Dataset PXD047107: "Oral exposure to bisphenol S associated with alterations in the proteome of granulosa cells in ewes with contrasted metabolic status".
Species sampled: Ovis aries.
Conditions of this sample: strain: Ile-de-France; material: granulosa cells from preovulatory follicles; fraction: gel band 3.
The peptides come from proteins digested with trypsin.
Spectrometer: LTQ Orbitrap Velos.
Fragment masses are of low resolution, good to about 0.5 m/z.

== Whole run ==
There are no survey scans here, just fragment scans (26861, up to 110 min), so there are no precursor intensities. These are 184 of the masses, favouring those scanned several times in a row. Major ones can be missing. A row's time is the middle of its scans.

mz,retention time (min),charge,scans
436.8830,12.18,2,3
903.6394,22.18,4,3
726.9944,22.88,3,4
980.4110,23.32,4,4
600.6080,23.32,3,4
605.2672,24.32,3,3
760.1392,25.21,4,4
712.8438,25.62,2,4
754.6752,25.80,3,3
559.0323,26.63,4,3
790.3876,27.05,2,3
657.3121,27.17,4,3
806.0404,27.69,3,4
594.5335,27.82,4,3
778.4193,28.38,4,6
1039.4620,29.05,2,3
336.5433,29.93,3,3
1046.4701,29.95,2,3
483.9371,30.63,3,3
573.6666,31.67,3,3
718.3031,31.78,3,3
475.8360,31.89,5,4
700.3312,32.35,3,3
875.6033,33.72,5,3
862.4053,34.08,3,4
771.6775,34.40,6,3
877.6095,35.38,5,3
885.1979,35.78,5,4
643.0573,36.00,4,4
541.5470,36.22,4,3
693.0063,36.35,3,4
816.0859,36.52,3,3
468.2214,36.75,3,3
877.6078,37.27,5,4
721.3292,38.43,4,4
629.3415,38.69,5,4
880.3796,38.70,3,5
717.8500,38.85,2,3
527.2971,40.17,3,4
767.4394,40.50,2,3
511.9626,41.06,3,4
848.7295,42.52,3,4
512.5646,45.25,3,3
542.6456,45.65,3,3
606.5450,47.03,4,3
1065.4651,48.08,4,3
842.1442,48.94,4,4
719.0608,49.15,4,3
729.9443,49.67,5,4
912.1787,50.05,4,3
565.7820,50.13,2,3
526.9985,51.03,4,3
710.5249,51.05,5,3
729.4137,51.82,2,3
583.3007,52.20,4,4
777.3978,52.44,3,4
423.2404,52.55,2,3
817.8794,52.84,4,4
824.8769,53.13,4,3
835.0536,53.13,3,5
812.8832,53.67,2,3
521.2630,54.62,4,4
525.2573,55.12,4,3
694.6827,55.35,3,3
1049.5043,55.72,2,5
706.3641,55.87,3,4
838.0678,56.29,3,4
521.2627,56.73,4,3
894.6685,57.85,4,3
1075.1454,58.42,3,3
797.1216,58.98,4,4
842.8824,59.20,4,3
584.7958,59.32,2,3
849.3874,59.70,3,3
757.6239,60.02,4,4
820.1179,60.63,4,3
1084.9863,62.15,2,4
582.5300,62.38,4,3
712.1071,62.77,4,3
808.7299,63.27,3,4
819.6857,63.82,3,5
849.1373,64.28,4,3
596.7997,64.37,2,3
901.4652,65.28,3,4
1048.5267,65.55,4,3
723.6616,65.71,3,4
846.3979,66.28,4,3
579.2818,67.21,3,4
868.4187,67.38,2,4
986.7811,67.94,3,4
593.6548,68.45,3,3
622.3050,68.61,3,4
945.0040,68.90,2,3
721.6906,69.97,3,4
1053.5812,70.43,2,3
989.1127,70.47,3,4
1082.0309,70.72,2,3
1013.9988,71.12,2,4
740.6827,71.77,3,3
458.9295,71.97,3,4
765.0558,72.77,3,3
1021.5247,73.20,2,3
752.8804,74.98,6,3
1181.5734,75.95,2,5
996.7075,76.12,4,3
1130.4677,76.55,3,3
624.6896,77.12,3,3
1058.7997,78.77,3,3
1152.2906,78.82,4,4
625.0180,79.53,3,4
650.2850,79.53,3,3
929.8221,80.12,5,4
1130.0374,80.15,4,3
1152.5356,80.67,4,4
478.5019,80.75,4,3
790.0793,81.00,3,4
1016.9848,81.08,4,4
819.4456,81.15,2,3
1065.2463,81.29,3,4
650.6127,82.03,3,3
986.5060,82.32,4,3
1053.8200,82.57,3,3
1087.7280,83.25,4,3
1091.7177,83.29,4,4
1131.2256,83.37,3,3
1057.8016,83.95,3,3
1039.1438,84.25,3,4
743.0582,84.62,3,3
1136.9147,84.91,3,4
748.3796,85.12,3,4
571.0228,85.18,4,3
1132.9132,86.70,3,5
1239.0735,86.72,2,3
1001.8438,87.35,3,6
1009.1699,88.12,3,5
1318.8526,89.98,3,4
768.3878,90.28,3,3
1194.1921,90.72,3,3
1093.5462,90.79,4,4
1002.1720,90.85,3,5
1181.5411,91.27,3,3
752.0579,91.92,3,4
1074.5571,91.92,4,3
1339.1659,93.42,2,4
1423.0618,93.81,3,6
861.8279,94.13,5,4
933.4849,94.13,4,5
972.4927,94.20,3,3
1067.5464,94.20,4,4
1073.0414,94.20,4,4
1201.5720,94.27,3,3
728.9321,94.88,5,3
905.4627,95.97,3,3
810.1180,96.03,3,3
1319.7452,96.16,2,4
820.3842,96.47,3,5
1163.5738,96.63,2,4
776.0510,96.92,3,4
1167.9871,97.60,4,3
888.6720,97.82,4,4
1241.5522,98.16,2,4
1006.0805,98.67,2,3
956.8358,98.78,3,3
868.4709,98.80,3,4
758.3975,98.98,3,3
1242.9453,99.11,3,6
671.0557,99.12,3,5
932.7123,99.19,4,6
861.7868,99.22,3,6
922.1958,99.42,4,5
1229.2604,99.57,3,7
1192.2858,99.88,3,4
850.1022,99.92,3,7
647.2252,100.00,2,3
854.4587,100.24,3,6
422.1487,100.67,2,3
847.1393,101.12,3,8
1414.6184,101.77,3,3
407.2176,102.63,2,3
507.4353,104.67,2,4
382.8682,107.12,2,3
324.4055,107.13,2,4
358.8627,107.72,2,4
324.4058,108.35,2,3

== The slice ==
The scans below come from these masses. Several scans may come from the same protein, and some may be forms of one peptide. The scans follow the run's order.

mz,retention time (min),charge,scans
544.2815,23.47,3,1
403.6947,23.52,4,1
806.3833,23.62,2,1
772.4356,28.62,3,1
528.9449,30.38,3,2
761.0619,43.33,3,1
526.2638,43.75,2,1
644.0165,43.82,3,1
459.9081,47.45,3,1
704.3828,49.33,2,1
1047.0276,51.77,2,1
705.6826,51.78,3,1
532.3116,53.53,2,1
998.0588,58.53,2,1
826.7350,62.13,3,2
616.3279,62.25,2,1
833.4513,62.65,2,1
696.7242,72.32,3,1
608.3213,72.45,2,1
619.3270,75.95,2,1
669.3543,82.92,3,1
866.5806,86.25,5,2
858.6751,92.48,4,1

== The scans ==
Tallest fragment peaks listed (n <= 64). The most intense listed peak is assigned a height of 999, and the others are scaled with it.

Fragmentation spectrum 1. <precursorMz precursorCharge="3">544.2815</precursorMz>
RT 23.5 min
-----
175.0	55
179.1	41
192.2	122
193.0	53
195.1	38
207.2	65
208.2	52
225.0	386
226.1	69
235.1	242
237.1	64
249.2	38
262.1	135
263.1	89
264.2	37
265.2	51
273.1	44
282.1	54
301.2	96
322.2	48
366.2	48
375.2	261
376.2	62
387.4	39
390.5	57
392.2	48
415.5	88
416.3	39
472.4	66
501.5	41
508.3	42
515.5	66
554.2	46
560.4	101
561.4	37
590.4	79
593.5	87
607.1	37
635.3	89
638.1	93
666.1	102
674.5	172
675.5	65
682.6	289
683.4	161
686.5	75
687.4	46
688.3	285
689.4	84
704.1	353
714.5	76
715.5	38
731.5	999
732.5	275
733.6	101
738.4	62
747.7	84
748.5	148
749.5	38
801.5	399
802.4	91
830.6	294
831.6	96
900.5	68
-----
Interpreted peaks: 207.2 -> b2-H2O, 225.0 -> b2, 262.1 -> y2, 282.1 -> b3, 375.2 -> y3, 376.2 -> y3 iso1, 472.4 -> y8^2, 508.3 -> b5-NH3, 560.4 -> y4, 561.4 -> y4 iso1, 674.5 -> y5, 688.3 -> b6, 689.4 -> b6 iso1, 704.1 -> y12^2, 714.5 -> y6-NH3, 715.5 -> y6-NH3 iso1, 731.5 -> y6, 732.5 -> y6 iso1, 801.5 -> b7, 802.4 -> b7 iso1, 830.6 -> y7, 831.6 -> y7 iso1, 900.5 -> b8
Rank 1: SHGQDYLVGNK(cam)LSR
Chance of being right: 90%

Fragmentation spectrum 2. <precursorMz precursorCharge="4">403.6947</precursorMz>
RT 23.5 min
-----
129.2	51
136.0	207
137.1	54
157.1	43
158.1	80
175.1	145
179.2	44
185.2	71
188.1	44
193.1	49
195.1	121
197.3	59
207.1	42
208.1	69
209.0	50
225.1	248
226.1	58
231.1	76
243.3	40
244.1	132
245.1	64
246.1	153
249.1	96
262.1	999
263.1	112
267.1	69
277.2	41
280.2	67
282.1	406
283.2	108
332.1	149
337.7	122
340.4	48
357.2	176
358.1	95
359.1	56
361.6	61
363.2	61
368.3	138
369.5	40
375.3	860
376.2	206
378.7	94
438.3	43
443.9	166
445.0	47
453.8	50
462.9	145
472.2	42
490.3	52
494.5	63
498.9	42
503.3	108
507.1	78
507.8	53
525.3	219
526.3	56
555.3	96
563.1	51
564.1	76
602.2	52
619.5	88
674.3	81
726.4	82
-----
Against scan 1, the neutral mass is about 19.07 Da lighter. Shared peaks include scan 1's b2, b3, y2 and y3.
Interpreted peaks: 136.0 -> imm(Y), 157.1 -> y1-H2O, 158.1 -> y1-NH3, 175.1 -> y1, 207.1 -> b2-H2O, 225.1 -> b2, 262.1 -> y2, 282.1 -> b3, 337.7 -> y6^2, 375.3 -> y3, 376.2 -> y3 iso1, 443.9 -> y8^2, 503.3 -> y4, 525.3 -> y9^2, 555.3 -> b10^2, 563.1 -> b5, 619.5 -> b11^2, 674.3 -> y6
Rank 1: SHGQDYLVGNKLSR with a calcium ion in place of two protons (+37.947 Da); the site is not settled
Chance of being right: 90%

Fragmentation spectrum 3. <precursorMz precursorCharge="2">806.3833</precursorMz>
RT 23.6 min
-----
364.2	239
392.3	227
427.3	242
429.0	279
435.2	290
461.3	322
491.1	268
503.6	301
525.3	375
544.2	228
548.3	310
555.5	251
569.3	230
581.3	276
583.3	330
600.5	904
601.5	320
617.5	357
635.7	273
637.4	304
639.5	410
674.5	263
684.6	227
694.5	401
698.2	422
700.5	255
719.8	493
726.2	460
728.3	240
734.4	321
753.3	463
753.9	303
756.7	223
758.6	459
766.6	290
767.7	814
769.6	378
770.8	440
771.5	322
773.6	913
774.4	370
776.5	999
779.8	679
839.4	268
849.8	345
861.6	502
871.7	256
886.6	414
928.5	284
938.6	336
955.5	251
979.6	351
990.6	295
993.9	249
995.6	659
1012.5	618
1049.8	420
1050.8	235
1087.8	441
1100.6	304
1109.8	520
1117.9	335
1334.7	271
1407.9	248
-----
Same neutral mass as scan 2, at another charge and at about the same time. A modification may sit on another residue here, which would move the fragments between the two sites. Recurring here: that scan's b10^2, y4 and y6.
Interpreted peaks: 392.3 -> b4-H2O, 503.6 -> y4, 555.5 -> b10^2, 617.5 -> y5, 674.5 -> y6, 694.5 -> y12^2, 726.2 -> b6, 756.7 -> y7-NH3, 773.6 -> y7, 774.4 -> y7 iso1, 839.4 -> b7, 886.6 -> y8, 938.6 -> b8, 995.6 -> b9, 1049.8 -> y9, 1050.8 -> y9 iso1
Rank 1: SHGQDYLVGNKLSR plus a potassium ion in place of a proton (+37.956 Da), site not determined
Chance of being right: 90%

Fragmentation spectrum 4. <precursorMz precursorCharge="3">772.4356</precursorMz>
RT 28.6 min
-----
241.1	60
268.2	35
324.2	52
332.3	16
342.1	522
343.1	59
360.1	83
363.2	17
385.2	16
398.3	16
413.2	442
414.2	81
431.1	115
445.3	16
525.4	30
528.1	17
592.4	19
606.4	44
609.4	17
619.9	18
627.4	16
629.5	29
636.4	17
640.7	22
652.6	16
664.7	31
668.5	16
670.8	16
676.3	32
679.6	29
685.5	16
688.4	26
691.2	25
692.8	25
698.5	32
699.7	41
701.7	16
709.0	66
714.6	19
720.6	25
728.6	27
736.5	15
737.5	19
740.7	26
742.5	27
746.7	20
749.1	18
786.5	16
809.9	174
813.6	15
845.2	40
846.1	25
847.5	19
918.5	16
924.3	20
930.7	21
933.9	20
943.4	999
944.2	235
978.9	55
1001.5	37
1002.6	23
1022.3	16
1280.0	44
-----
Interpreted peaks: none
Rank 1: no reliable match

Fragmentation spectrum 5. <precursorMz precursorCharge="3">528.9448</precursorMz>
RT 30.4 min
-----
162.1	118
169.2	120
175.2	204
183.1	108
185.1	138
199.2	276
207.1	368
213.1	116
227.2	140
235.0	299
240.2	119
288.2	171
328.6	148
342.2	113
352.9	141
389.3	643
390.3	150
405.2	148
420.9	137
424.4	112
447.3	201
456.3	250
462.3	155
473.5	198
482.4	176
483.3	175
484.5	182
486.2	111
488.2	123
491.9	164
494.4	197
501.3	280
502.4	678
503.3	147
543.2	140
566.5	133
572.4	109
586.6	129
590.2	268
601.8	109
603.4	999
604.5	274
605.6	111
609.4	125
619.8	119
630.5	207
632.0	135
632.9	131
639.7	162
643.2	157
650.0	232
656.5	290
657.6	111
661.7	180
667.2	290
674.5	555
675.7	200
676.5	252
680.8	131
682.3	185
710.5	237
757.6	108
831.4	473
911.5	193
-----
Interpreted peaks: 175.2 -> y1, 207.1 -> a2, 288.2 -> y2, 389.3 -> y3, 390.3 -> y3 iso1, 456.3 -> b9^2, 491.9 -> b10^2, 502.4 -> y4, 503.3 -> y4 iso1, 603.4 -> y5, 604.5 -> y5 iso1, 656.5 -> y6-H2O, 657.6 -> y6-H2O iso1, 674.5 -> y6, 911.5 -> b9
Rank 1: FSGSKSDTTATLTIR
Chance of being right: 99%

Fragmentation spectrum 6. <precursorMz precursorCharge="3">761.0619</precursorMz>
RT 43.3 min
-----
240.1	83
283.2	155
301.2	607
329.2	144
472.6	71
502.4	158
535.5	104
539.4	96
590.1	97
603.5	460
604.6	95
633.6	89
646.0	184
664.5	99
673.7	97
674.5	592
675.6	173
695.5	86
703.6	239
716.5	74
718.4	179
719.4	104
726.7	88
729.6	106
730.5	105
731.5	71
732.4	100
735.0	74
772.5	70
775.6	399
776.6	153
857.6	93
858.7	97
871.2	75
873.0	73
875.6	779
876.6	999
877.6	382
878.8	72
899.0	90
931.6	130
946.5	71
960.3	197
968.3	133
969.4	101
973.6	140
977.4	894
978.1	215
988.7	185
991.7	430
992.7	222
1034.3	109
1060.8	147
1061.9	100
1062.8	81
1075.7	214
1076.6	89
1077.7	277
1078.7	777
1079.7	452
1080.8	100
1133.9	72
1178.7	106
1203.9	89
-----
Relative to scan 5, this peptide measures about 696.35 Da heavier. The peaks in common include that scan's y4, y5 and y6.
Interpreted peaks: 329.2 -> b4, 502.4 -> y4, 603.5 -> y5, 604.6 -> y5 iso1, 646.0 -> b13^2, 674.5 -> y6, 675.6 -> y6 iso1, 703.6 -> b14^2, 775.6 -> y7, 776.6 -> y7 iso1, 871.2 -> y16^2, 876.6 -> y8, 877.6 -> y8 iso1, 931.6 -> b9, 968.3 -> y18-H2O^2, 973.6 -> y9-H2O, 977.4 -> y18^2, 988.7 -> b20-H2O^2 or b10, 991.7 -> y9, 992.7 -> y9 iso1, 1075.7 -> b11, 1076.6 -> b11 iso1, 1078.7 -> y10, 1079.7 -> y10 iso1
Rank 1: ASGIPDRFSGSKSDTTATLTIR
Chance of being right: 99%

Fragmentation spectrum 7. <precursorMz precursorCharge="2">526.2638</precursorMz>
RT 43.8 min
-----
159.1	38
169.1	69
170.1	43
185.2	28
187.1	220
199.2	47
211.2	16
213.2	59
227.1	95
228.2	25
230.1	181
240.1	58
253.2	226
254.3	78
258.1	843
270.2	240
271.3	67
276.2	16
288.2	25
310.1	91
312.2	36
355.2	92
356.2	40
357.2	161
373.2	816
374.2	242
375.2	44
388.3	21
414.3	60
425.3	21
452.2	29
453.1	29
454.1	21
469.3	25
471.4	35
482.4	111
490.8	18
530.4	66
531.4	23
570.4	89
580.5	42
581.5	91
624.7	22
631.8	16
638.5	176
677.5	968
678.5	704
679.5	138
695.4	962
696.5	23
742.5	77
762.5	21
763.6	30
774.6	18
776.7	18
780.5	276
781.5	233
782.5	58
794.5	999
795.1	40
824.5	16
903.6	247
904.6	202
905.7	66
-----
Interpreted peaks: 159.1 -> imm(W), 230.1 -> a2, 240.1 -> b2-H2O, 258.1 -> b2, 310.1 -> y2, 357.2 -> b3, 414.3 -> b4, 425.3 -> y3, 471.4 -> b5, 482.4 -> y4, 570.4 -> b6, 581.5 -> y5, 638.5 -> y6, 695.4 -> y7, 696.5 -> y7 iso1, 742.5 -> b8, 794.5 -> y8
Rank 1: AWVGGVGDYK
Chance of being right: 99%

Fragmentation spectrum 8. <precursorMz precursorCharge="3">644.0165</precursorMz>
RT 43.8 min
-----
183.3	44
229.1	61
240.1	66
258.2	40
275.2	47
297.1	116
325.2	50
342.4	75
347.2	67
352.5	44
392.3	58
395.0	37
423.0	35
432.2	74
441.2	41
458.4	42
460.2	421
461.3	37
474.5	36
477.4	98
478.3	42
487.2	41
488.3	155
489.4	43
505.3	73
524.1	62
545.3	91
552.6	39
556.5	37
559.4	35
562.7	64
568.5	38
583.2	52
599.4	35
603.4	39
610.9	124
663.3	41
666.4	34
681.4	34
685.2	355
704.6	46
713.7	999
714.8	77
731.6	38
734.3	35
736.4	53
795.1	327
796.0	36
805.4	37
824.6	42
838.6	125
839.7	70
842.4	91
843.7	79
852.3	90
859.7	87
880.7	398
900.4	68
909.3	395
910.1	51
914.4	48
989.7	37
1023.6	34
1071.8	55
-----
Interpreted peaks: 342.4 -> b4, 474.5 -> y4, 477.4 -> a5, 488.3 -> b5-NH3, 489.4 -> b5-NH3 iso1, 545.3 -> b6-NH3, 603.4 -> y5, 685.2 -> y12^2, 713.7 -> y13^2, 731.6 -> y6, 795.1 -> y14^2, 852.3 -> y15^2, 859.7 -> y7 or b9, 880.7 -> y16^2, 909.3 -> y17^2
Rank 1: LGGNYGPTVLVQQEAQKK
Chance of being right: 99%

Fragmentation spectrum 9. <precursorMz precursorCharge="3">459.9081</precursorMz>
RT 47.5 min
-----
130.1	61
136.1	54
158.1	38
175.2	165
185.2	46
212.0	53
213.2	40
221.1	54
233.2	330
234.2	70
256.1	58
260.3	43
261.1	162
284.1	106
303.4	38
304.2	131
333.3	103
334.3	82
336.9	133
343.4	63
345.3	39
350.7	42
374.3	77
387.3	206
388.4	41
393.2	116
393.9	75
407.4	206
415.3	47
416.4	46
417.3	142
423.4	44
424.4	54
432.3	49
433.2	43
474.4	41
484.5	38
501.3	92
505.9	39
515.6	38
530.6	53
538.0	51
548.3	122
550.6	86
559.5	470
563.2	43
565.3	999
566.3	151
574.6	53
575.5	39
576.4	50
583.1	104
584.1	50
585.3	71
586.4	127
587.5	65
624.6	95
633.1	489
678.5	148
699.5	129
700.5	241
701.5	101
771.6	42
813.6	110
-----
Interpreted peaks: 175.2 -> y1, 233.2 -> a2, 261.1 -> b2, 304.2 -> y2, 407.4 -> b6^2, 417.3 -> b3, 538.0 -> b8^2, 548.3 -> y4-NH3, 559.5 -> y8^2, 565.3 -> y4, 566.3 -> y4 iso1, 633.1 -> y9^2, 678.5 -> y5, 700.5 -> b5, 701.5 -> b5 iso1, 813.6 -> b6
Rank 1: LFRPWLNM(ox)ER
Chance of being right: 99%

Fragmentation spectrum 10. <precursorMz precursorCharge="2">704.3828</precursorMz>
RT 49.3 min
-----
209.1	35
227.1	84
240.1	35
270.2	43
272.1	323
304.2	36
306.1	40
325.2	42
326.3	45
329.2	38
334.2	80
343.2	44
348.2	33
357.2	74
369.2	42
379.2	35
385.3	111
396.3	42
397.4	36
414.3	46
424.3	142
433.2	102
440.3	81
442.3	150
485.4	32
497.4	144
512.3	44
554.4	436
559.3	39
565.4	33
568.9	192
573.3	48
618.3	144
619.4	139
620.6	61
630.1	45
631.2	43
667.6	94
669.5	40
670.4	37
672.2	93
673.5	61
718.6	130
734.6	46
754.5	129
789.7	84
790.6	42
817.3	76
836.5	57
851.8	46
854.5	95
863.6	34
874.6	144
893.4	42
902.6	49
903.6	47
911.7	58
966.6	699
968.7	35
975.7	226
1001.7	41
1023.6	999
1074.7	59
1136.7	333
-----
Interpreted peaks: 272.1 -> y2 or b3, 325.2 -> y3-H2O, 326.3 -> y3-NH3, 343.2 -> y3, 385.3 -> b4, 414.3 -> a5, 424.3 -> b5-H2O, 440.3 -> y4, 442.3 -> b5, 497.4 -> y5, 512.3 -> y11^2, 554.4 -> y6, 568.9 -> y12^2, 618.3 -> y13^2, 667.6 -> y7, 754.5 -> y8, 836.5 -> b9-H2O, 854.5 -> b9, 911.7 -> b10, 966.6 -> y10, 968.7 -> b11, 1023.6 -> y11, 1136.7 -> y12
Rank 1: TAVLGPDSIGGPAPR
Chance of being right: 99%

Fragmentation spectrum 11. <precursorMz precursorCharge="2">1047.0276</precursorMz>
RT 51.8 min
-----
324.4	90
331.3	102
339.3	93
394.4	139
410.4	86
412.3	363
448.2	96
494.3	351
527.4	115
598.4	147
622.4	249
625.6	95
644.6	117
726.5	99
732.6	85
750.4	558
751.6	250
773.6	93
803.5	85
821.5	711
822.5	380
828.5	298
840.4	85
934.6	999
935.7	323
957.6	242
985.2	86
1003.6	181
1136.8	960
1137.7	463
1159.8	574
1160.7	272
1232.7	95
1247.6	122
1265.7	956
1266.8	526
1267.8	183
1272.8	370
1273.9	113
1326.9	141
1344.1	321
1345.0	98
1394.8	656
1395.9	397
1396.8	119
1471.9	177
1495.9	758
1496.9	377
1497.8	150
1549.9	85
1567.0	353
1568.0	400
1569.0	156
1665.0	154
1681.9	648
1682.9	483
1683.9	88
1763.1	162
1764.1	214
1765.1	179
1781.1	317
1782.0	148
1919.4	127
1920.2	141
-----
Interpreted peaks: 331.3 -> y3, 394.4 -> b4-H2O, 412.3 -> b4, 494.3 -> y4, 527.4 -> b5, 598.4 -> b6, 622.4 -> y5, 732.6 -> y6-H2O, 750.4 -> y6, 751.6 -> y6 iso1, 803.5 -> y7-H2O, 821.5 -> y7, 822.5 -> y7 iso1, 828.5 -> b8, 934.6 -> y8, 935.7 -> y8 iso1, 957.6 -> b9, 1136.8 -> y10, 1137.7 -> y10 iso1, 1159.8 -> b11, 1160.7 -> b11 iso1, 1265.7 -> y11, 1266.8 -> y11 iso1, 1272.8 -> b12, 1273.9 -> b12 iso1, 1326.9 -> b13-NH3, 1394.8 -> y12, 1395.9 -> y12 iso1, 1471.9 -> b14, 1495.9 -> y13, 1496.9 -> y13 iso1, 1549.9 -> y14-NH3, 1567.0 -> y14, 1568.0 -> y14 iso1, 1681.9 -> y15, 1682.9 -> y15 iso1, 1763.1 -> b16, 1781.1 -> y16, 1782.0 -> y16 iso1
Rank 1: LAKVDATEESDLAQQYGVR
Chance of being right: 99%

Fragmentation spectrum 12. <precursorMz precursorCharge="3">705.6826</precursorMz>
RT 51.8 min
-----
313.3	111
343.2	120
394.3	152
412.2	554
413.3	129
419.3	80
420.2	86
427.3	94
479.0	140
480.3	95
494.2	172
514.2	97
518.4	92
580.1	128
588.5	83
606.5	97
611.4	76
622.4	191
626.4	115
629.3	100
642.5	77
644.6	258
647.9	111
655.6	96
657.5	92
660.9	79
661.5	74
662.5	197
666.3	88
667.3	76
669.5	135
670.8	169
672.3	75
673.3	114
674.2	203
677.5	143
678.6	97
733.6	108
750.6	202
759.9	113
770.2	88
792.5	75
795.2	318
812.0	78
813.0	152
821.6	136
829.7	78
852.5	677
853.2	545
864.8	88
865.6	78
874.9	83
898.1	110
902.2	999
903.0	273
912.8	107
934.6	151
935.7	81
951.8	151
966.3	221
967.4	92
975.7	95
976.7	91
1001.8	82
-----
Against scan 11, the neutral mass is about 21.99 Da heavier. Shared peaks include scan 11's b4, y4, y5, y6, y7 and y8.
Interpreted peaks: 313.3 -> b3 or y3-H2O, 394.3 -> b4-H2O, 412.2 -> b4, 413.3 -> b4 iso1, 494.2 -> y4, 580.1 -> y10^2, 622.4 -> y5, 644.6 -> y11^2 or y17^3, 647.9 -> b12^2, 750.6 -> y6, 795.2 -> y14^2, 821.6 -> y7, 852.5 -> y15^2, 902.2 -> y16^2, 934.6 -> y8, 935.7 -> y8 iso1, 966.3 -> y17^2, 1001.8 -> y18^2
Rank 1: LAKVDATEESDLAQQYGVR and a sodium ion in place of a proton (+21.982 Da), position not fixed by the fragments
Chance of being right: 90%

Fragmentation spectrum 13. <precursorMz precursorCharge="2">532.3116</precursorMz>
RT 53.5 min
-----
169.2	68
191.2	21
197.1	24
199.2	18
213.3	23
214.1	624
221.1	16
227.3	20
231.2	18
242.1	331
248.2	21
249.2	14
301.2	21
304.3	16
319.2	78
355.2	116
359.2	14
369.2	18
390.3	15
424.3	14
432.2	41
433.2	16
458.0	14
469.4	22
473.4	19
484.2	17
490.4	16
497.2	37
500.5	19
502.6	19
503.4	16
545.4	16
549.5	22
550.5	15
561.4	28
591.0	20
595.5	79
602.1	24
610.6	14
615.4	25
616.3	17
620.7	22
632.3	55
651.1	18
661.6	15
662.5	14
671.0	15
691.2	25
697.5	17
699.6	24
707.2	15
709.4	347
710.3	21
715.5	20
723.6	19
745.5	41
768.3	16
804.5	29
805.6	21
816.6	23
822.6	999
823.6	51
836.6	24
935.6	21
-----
Interpreted peaks: 214.1 -> a2, 242.1 -> b2, 248.2 -> y2, 301.2 -> y3-H2O, 319.2 -> y3, 355.2 -> b3, 432.2 -> y4, 433.2 -> y4 iso1, 469.4 -> b4, 595.5 -> y5, 615.4 -> b5-NH3, 632.3 -> b5, 709.4 -> y6, 710.3 -> y6 iso1, 745.5 -> b6, 804.5 -> y7-H2O, 816.6 -> b7, 822.6 -> y7, 823.6 -> y7 iso1, 935.6 -> y8
Rank 1: (cam)-AILNYIATK
Chance of being right: 70%
Other contenders: something unlisted - 30%

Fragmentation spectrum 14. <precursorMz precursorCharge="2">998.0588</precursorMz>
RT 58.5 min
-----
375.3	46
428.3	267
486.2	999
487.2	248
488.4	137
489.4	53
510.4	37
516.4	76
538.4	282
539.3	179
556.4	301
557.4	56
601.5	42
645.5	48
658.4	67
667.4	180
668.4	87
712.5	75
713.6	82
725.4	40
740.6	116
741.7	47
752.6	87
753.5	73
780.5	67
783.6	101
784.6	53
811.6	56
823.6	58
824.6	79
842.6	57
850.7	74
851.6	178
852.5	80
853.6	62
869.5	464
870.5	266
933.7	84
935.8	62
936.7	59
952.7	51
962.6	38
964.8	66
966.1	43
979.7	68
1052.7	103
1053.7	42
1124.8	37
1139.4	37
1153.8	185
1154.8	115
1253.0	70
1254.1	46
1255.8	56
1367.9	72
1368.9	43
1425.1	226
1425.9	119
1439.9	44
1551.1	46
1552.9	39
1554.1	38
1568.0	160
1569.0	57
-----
Interpreted peaks: 428.3 -> y4, 538.4 -> y5-H2O, 556.4 -> y5, 557.4 -> y5 iso1, 725.4 -> b7-H2O, 740.6 -> y7, 741.7 -> y7 iso1, 842.6 -> b8, 853.6 -> y8, 933.7 -> y18^2, 1052.7 -> y10, 1053.7 -> y10 iso1, 1153.8 -> y11, 1154.8 -> y11 iso1, 1253.0 -> y12, 1254.1 -> y12 iso1, 1255.8 -> b12, 1367.9 -> y13, 1368.9 -> y13 iso1, 1425.1 -> y14, 1425.9 -> y14 iso1, 1439.9 -> b14, 1552.9 -> y15, 1554.1 -> y15 iso1, 1568.0 -> b15, 1569.0 -> b15 iso1
Rank 1: EALEKGDVTAQIALQPALK
Chance of being right: 99%

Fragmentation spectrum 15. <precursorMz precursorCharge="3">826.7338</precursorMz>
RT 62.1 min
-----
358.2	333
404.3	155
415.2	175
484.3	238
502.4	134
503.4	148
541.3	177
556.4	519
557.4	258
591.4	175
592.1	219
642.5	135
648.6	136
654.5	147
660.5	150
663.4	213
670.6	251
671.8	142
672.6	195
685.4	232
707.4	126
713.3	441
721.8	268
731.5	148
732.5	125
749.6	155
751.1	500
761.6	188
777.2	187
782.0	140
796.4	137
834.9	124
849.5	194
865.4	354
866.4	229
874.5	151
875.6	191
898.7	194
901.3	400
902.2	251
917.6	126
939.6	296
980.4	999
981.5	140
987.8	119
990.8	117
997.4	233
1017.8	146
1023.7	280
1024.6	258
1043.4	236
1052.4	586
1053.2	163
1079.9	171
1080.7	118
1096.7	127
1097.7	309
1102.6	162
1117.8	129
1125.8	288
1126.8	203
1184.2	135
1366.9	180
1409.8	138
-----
Interpreted peaks: 358.2 -> b3-H2O, 415.2 -> b4-H2O, 592.1 -> y10^2, 751.1 -> y20^3, 849.5 -> y7, 865.4 -> y14^2, 901.3 -> y15^2, 980.4 -> y17^2, 1023.7 -> y18^2, 1052.4 -> y19^2, 1125.8 -> y20^2
Rank 1: EVFGSGTAC(cam)QVC(cam)PVHQILYQGK
Chance of being right: 90%

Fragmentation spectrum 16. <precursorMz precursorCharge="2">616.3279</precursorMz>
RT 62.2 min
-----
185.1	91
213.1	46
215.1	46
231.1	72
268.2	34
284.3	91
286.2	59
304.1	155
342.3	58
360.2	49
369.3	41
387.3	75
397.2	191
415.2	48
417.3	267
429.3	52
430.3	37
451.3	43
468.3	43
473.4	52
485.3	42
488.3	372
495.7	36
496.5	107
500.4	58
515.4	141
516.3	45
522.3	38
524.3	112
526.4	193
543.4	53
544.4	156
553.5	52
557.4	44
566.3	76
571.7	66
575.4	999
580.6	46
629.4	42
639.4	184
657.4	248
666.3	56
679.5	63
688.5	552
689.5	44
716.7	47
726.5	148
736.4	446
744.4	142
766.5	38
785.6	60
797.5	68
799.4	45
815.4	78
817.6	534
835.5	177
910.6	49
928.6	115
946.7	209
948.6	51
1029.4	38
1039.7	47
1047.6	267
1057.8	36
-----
Interpreted peaks: 185.1 -> b2, 268.2 -> b3-H2O, 304.1 -> y2, 387.3 -> a4, 397.2 -> b4-H2O, 415.2 -> b4, 417.3 -> y3, 488.3 -> y4, 515.4 -> y9-H2O^2, 524.3 -> y9^2, 526.4 -> b5-H2O, 544.4 -> b5, 557.4 -> y5-H2O, 575.4 -> y5, 629.4 -> a6, 639.4 -> b6-H2O, 657.4 -> b6, 688.5 -> y6, 689.5 -> y6 iso1, 726.5 -> b7-H2O, 744.4 -> b7, 797.5 -> b8-H2O, 799.4 -> y7-H2O, 815.4 -> b8, 817.6 -> y7, 910.6 -> b9-H2O, 928.6 -> b9, 946.7 -> y8, 1039.7 -> b10-H2O, 1047.6 -> y9, 1057.8 -> b10
Rank 1: ALTEELSALER
Chance of being right: 99%

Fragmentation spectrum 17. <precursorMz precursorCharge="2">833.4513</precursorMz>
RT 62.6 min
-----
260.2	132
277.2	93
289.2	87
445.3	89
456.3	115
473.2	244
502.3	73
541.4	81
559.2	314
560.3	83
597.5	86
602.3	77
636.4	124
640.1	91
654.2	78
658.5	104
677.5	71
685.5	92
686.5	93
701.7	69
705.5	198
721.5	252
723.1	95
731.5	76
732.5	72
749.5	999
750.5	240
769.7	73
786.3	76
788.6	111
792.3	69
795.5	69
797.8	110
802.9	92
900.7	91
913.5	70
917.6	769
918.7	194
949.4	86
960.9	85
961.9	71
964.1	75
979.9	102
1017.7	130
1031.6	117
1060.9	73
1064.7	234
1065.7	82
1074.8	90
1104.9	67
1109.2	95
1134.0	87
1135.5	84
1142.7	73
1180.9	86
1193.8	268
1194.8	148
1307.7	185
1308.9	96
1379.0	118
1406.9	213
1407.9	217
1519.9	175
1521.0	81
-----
Interpreted peaks: 260.2 -> y2, 289.2 -> a3, 445.3 -> a4, 456.3 -> b4-NH3, 473.2 -> b4, 597.5 -> y10^2 or b10^2, 636.4 -> b5, 721.5 -> a6, 749.5 -> y6 or b6, 917.6 -> y8, 918.7 -> y8 iso1, 1064.7 -> b9, 1065.7 -> b9 iso1, 1193.8 -> y10, 1194.8 -> y10 iso1, 1307.7 -> b11, 1308.9 -> b11 iso1, 1406.9 -> b12, 1407.9 -> b12 iso1, 1519.9 -> b13, 1521.0 -> b13 iso1
Rank 1: TTNRYLPAFENVLK
Chance of being right: 99%

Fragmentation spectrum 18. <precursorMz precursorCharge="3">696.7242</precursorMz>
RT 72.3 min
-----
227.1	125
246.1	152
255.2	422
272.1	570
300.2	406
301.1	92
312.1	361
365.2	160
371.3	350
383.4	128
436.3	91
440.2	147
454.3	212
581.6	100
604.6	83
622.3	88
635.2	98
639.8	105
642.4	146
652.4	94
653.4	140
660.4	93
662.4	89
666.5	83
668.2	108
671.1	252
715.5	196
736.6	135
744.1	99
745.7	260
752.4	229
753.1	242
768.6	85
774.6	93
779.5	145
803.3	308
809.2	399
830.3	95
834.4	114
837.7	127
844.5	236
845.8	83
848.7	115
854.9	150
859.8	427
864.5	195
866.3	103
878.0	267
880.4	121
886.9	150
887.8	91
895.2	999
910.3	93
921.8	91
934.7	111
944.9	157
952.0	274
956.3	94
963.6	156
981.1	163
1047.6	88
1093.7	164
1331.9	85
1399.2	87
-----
Interpreted peaks: 272.1 -> a2, 300.2 -> b2, 371.3 -> b3, 642.4 -> y6, 666.5 -> b11^2, 736.6 -> y13-H2O^2 or b6, 745.7 -> y13^2, 803.3 -> y14^2, 830.3 -> b14^2, 859.8 -> y15^2, 895.2 -> y16^2, 952.0 -> y17^2, 1331.9 -> b11
Rank 1: WLAIDHENVRPDIVLLGK
Chance of being right: 98%

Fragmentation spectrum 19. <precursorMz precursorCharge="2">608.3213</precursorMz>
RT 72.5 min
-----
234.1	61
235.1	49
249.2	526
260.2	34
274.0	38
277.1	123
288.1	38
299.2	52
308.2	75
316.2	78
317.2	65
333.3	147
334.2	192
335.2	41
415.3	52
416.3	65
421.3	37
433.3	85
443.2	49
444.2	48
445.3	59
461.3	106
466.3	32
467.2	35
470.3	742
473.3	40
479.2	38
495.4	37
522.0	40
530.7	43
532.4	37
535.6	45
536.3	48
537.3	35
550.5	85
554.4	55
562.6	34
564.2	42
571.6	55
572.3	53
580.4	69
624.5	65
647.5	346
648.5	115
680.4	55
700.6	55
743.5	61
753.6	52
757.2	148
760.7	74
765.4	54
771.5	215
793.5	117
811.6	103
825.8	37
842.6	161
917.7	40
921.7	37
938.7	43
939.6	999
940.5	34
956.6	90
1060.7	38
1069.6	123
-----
Compared with scan 17, the neutral mass is about 450.26 Da lighter. Shared peaks include scan 17's y2. Shifted by that mass: that scan's b12 to 956.6 (b8 here), b13 to 1069.6 (b9 here).
Interpreted peaks: 249.2 -> a2, 260.2 -> y2, 277.1 -> b2, 445.3 -> b4, 461.3 -> y8-H2O^2, 470.3 -> y8^2, 624.5 -> y5, 743.5 -> b6, 771.5 -> y6, 842.6 -> y7, 939.6 -> y8, 940.5 -> y8 iso1, 956.6 -> b8, 1069.6 -> b9
Rank 1: YLPAFENVLK, carrying a sodium ion in place of a proton (+21.982 Da) at an undetermined site
Chance of being right: 90%

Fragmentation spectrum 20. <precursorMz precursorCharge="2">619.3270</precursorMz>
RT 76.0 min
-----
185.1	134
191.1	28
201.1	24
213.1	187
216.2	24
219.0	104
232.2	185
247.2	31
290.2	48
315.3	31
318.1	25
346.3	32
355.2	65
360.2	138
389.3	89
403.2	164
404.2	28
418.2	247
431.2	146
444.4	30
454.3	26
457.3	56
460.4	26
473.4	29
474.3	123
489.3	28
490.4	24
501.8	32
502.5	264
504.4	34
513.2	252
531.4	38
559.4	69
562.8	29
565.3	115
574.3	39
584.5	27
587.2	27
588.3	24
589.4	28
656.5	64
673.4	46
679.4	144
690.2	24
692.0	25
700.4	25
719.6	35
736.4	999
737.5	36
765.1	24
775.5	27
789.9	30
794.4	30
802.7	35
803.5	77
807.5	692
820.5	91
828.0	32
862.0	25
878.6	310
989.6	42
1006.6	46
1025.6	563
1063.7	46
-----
Interpreted peaks: 185.1 -> a2, 213.1 -> b2, 232.2 -> y2, 360.2 -> b3, 403.2 -> a4, 418.2 -> y3, 431.2 -> b4, 474.3 -> a5, 502.5 -> b5, 513.2 -> y9^2, 531.4 -> a6, 559.4 -> b6, 562.8 -> y10^2, 565.3 -> y4, 673.4 -> b7, 679.4 -> y5, 736.4 -> y6, 737.5 -> y6 iso1, 803.5 -> b8-NH3, 807.5 -> y7, 820.5 -> b8, 878.6 -> y8, 1006.6 -> b9, 1025.6 -> y9, 1063.7 -> b10
Rank 1: IVFAAGNFWGR
Chance of being right: 99%

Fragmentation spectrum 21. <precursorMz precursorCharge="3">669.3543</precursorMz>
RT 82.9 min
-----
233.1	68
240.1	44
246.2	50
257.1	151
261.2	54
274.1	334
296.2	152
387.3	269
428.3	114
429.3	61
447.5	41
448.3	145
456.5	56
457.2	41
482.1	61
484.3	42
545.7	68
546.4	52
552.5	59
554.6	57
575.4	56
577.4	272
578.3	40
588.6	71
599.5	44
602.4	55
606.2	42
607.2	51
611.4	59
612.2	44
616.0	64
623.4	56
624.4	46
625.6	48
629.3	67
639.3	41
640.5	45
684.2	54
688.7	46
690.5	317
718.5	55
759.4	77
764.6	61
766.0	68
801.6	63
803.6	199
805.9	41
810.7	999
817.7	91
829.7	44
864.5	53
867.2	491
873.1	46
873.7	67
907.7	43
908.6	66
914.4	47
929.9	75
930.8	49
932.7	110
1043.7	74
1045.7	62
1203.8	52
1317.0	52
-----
Interpreted peaks: 246.2 -> a2, 274.1 -> b2, 387.3 -> b3, 448.3 -> y3, 484.3 -> b4, 577.4 -> y4, 578.3 -> y4 iso1, 602.4 -> b10^2, 690.5 -> y5, 803.6 -> y6, 810.7 -> y13^2, 867.2 -> y14^2, 932.7 -> y7, 1045.7 -> y8, 1203.8 -> b10
Rank 1: LC(cam)LPSFDKIELLEC(cam)IR
Chance of being right: 99%

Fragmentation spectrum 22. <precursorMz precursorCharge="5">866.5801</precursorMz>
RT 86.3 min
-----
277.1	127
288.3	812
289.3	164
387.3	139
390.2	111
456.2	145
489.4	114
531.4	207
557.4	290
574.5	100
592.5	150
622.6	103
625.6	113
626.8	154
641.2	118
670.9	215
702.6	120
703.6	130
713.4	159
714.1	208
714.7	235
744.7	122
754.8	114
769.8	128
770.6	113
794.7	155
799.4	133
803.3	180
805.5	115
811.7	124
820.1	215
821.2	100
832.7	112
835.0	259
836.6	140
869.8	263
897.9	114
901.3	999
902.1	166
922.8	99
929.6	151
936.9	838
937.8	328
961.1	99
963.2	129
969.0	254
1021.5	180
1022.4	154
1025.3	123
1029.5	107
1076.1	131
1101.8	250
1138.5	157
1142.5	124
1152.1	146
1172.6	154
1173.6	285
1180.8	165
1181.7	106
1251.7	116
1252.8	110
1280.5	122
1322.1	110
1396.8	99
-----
Interpreted peaks: 288.3 -> b3, 387.3 -> b4, 531.4 -> y4
Rank 1: SVTVVEDDDDEDGDDLLHHHHGSHAGSSSGDPAEYNLRSR isolated at M+1
Chance of being right: 25%
Other contenders: something unlisted - 75%

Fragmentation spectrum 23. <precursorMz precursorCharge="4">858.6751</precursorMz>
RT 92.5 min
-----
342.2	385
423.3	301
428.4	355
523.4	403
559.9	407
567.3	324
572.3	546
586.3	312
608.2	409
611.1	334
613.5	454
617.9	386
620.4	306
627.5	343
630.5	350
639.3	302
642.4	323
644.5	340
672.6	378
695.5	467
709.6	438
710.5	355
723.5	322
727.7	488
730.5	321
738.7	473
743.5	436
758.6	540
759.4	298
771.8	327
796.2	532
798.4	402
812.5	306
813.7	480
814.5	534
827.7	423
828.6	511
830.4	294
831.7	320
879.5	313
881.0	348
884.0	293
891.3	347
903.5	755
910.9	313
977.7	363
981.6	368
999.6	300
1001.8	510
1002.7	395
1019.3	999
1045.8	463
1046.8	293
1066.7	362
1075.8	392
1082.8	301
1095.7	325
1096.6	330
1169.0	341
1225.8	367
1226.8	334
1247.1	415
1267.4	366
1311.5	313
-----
Interpreted peaks: 617.9 -> y16^3, 723.5 -> b6, 758.6 -> y7, 759.4 -> y7 iso1, 1019.3 -> y18^2, 1075.8 -> y19^2, 1169.0 -> y21^2, 1225.8 -> y11, 1226.8 -> y11 iso1, 1247.1 -> y23^2, 1311.5 -> y24^2
Rank 1: ALIDM(ox)YSEGVADLGEMIMHLPLC(cam)PPAEKDAK isolated at M+1
Chance of being right: 90%

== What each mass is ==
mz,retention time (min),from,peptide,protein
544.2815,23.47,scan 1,SHGQDYLVGNK(cam)LSR,Glutathione S-transferase (A0A6P7D5Q5)
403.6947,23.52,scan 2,"SHGQDYLVGNKLSR, carrying a calcium ion in place of two protons (+37.947 Da) at an undetermined site",Glutathione S-transferase (A0A6P7D5Q5)
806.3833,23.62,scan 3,"SHGQDYLVGNKLSR and a potassium ion in place of a proton (+37.956 Da), position not fixed by the fragments",Glutathione S-transferase (A0A6P7D5Q5)
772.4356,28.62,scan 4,not assigned,-
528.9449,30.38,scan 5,FSGSKSDTTATLTIR,Uncharacterized protein (A0AC11CRP4)
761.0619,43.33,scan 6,ASGIPDRFSGSKSDTTATLTIR,Uncharacterized protein (A0AC11CRP4)
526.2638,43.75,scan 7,AWVGGVGDYK,"Branched-chain-amino-acid aminotransferase, mitochondrial (A0A836A2I9)"
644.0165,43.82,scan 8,LGGNYGPTVLVQQEAQKK,"Branched-chain-amino-acid aminotransferase, mitochondrial (A0A836A2I9)"
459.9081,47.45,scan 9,LFRPWLNM(ox)ER,"Branched-chain-amino-acid aminotransferase, mitochondrial (A0A836A2I9)"
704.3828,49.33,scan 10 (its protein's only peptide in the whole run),TAVLGPDSIGGPAPR,Protein YIF1 (A0A6P3EFJ4) (rests on one peptide)
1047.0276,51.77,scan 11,LAKVDATEESDLAQQYGVR,Protein disulfide-isomerase (A0A835ZYF0)
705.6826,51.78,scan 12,"LAKVDATEESDLAQQYGVR, carrying a sodium ion in place of a proton (+21.982 Da) at an undetermined site",Protein disulfide-isomerase (A0A835ZYF0)
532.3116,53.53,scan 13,(cam)-AILNYIATK (uncertain),"Glutathione S-transferase (A0A6P7D5Q5), if the peptide is right"
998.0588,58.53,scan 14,EALEKGDVTAQIALQPALK,Superoxide dismutase (A0A6P9FRH0)
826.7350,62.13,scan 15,EVFGSGTAC(cam)QVC(cam)PVHQILYQGK,"Branched-chain-amino-acid aminotransferase, mitochondrial (A0A836A2I9)"
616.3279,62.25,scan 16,ALTEELSALER,Estradiol 17-beta-dehydrogenase 11 (A0A6P3EAJ9)
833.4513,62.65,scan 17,TTNRYLPAFENVLK,Glutathione S-transferase (A0A6P7D5Q5)
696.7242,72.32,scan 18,WLAIDHENVRPDIVLLGK,OAT
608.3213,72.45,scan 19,"YLPAFENVLK, carrying a sodium ion in place of a proton (+21.982 Da) at an undetermined site",Glutathione S-transferase (A0A6P7D5Q5)
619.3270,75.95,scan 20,IVFAAGNFWGR,OAT
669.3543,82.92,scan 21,LC(cam)LPSFDKIELLEC(cam)IR,"Branched-chain-amino-acid aminotransferase, mitochondrial (A0A836A2I9)"
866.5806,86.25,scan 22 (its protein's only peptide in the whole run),SVTVVEDDDDEDGDDLLHHHHGSHAGSSSGDPAEYNLRSR isolated at M+1 (only a guess),"Prelamin-A/C (A0A836APU3), if the peptide is right (rests on one peptide)"
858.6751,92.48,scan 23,ALIDM(ox)YSEGVADLGEMIMHLPLC(cam)PPAEKDAK isolated at M+1,Glutathione S-transferase (A0A6P7D5Q5)

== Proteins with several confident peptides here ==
- Scans 1, 2, 3, 17, 19 and 23: 4 peptides of Glutathione S-transferase (JEQ12_010444, A0A6P7D5Q5). These scans cover residues 90-120 and 128-155 of its 222 residues. Scan 13 may belong here too.
- Scans 5 and 6: 2 peptides of Uncharacterized protein (A0AC11CRP4). These scans cover residues 73-94 of its 132 residues.
- Scans 7, 8, 9, 15 and 21: 5 peptides of Branched-chain-amino-acid aminotransferase, mitochondrial (JEQ12_005522, A0A836A2I9). These scans cover residues 383-392, 400-415, 486-513 and 600-621 of its 695 residues.
- Scans 18 and 20: 2 peptides of Ornithine aminotransferase (OAT, A0AC11ECE1). These scans cover residues 231-241 and 336-353 of its 500 residues.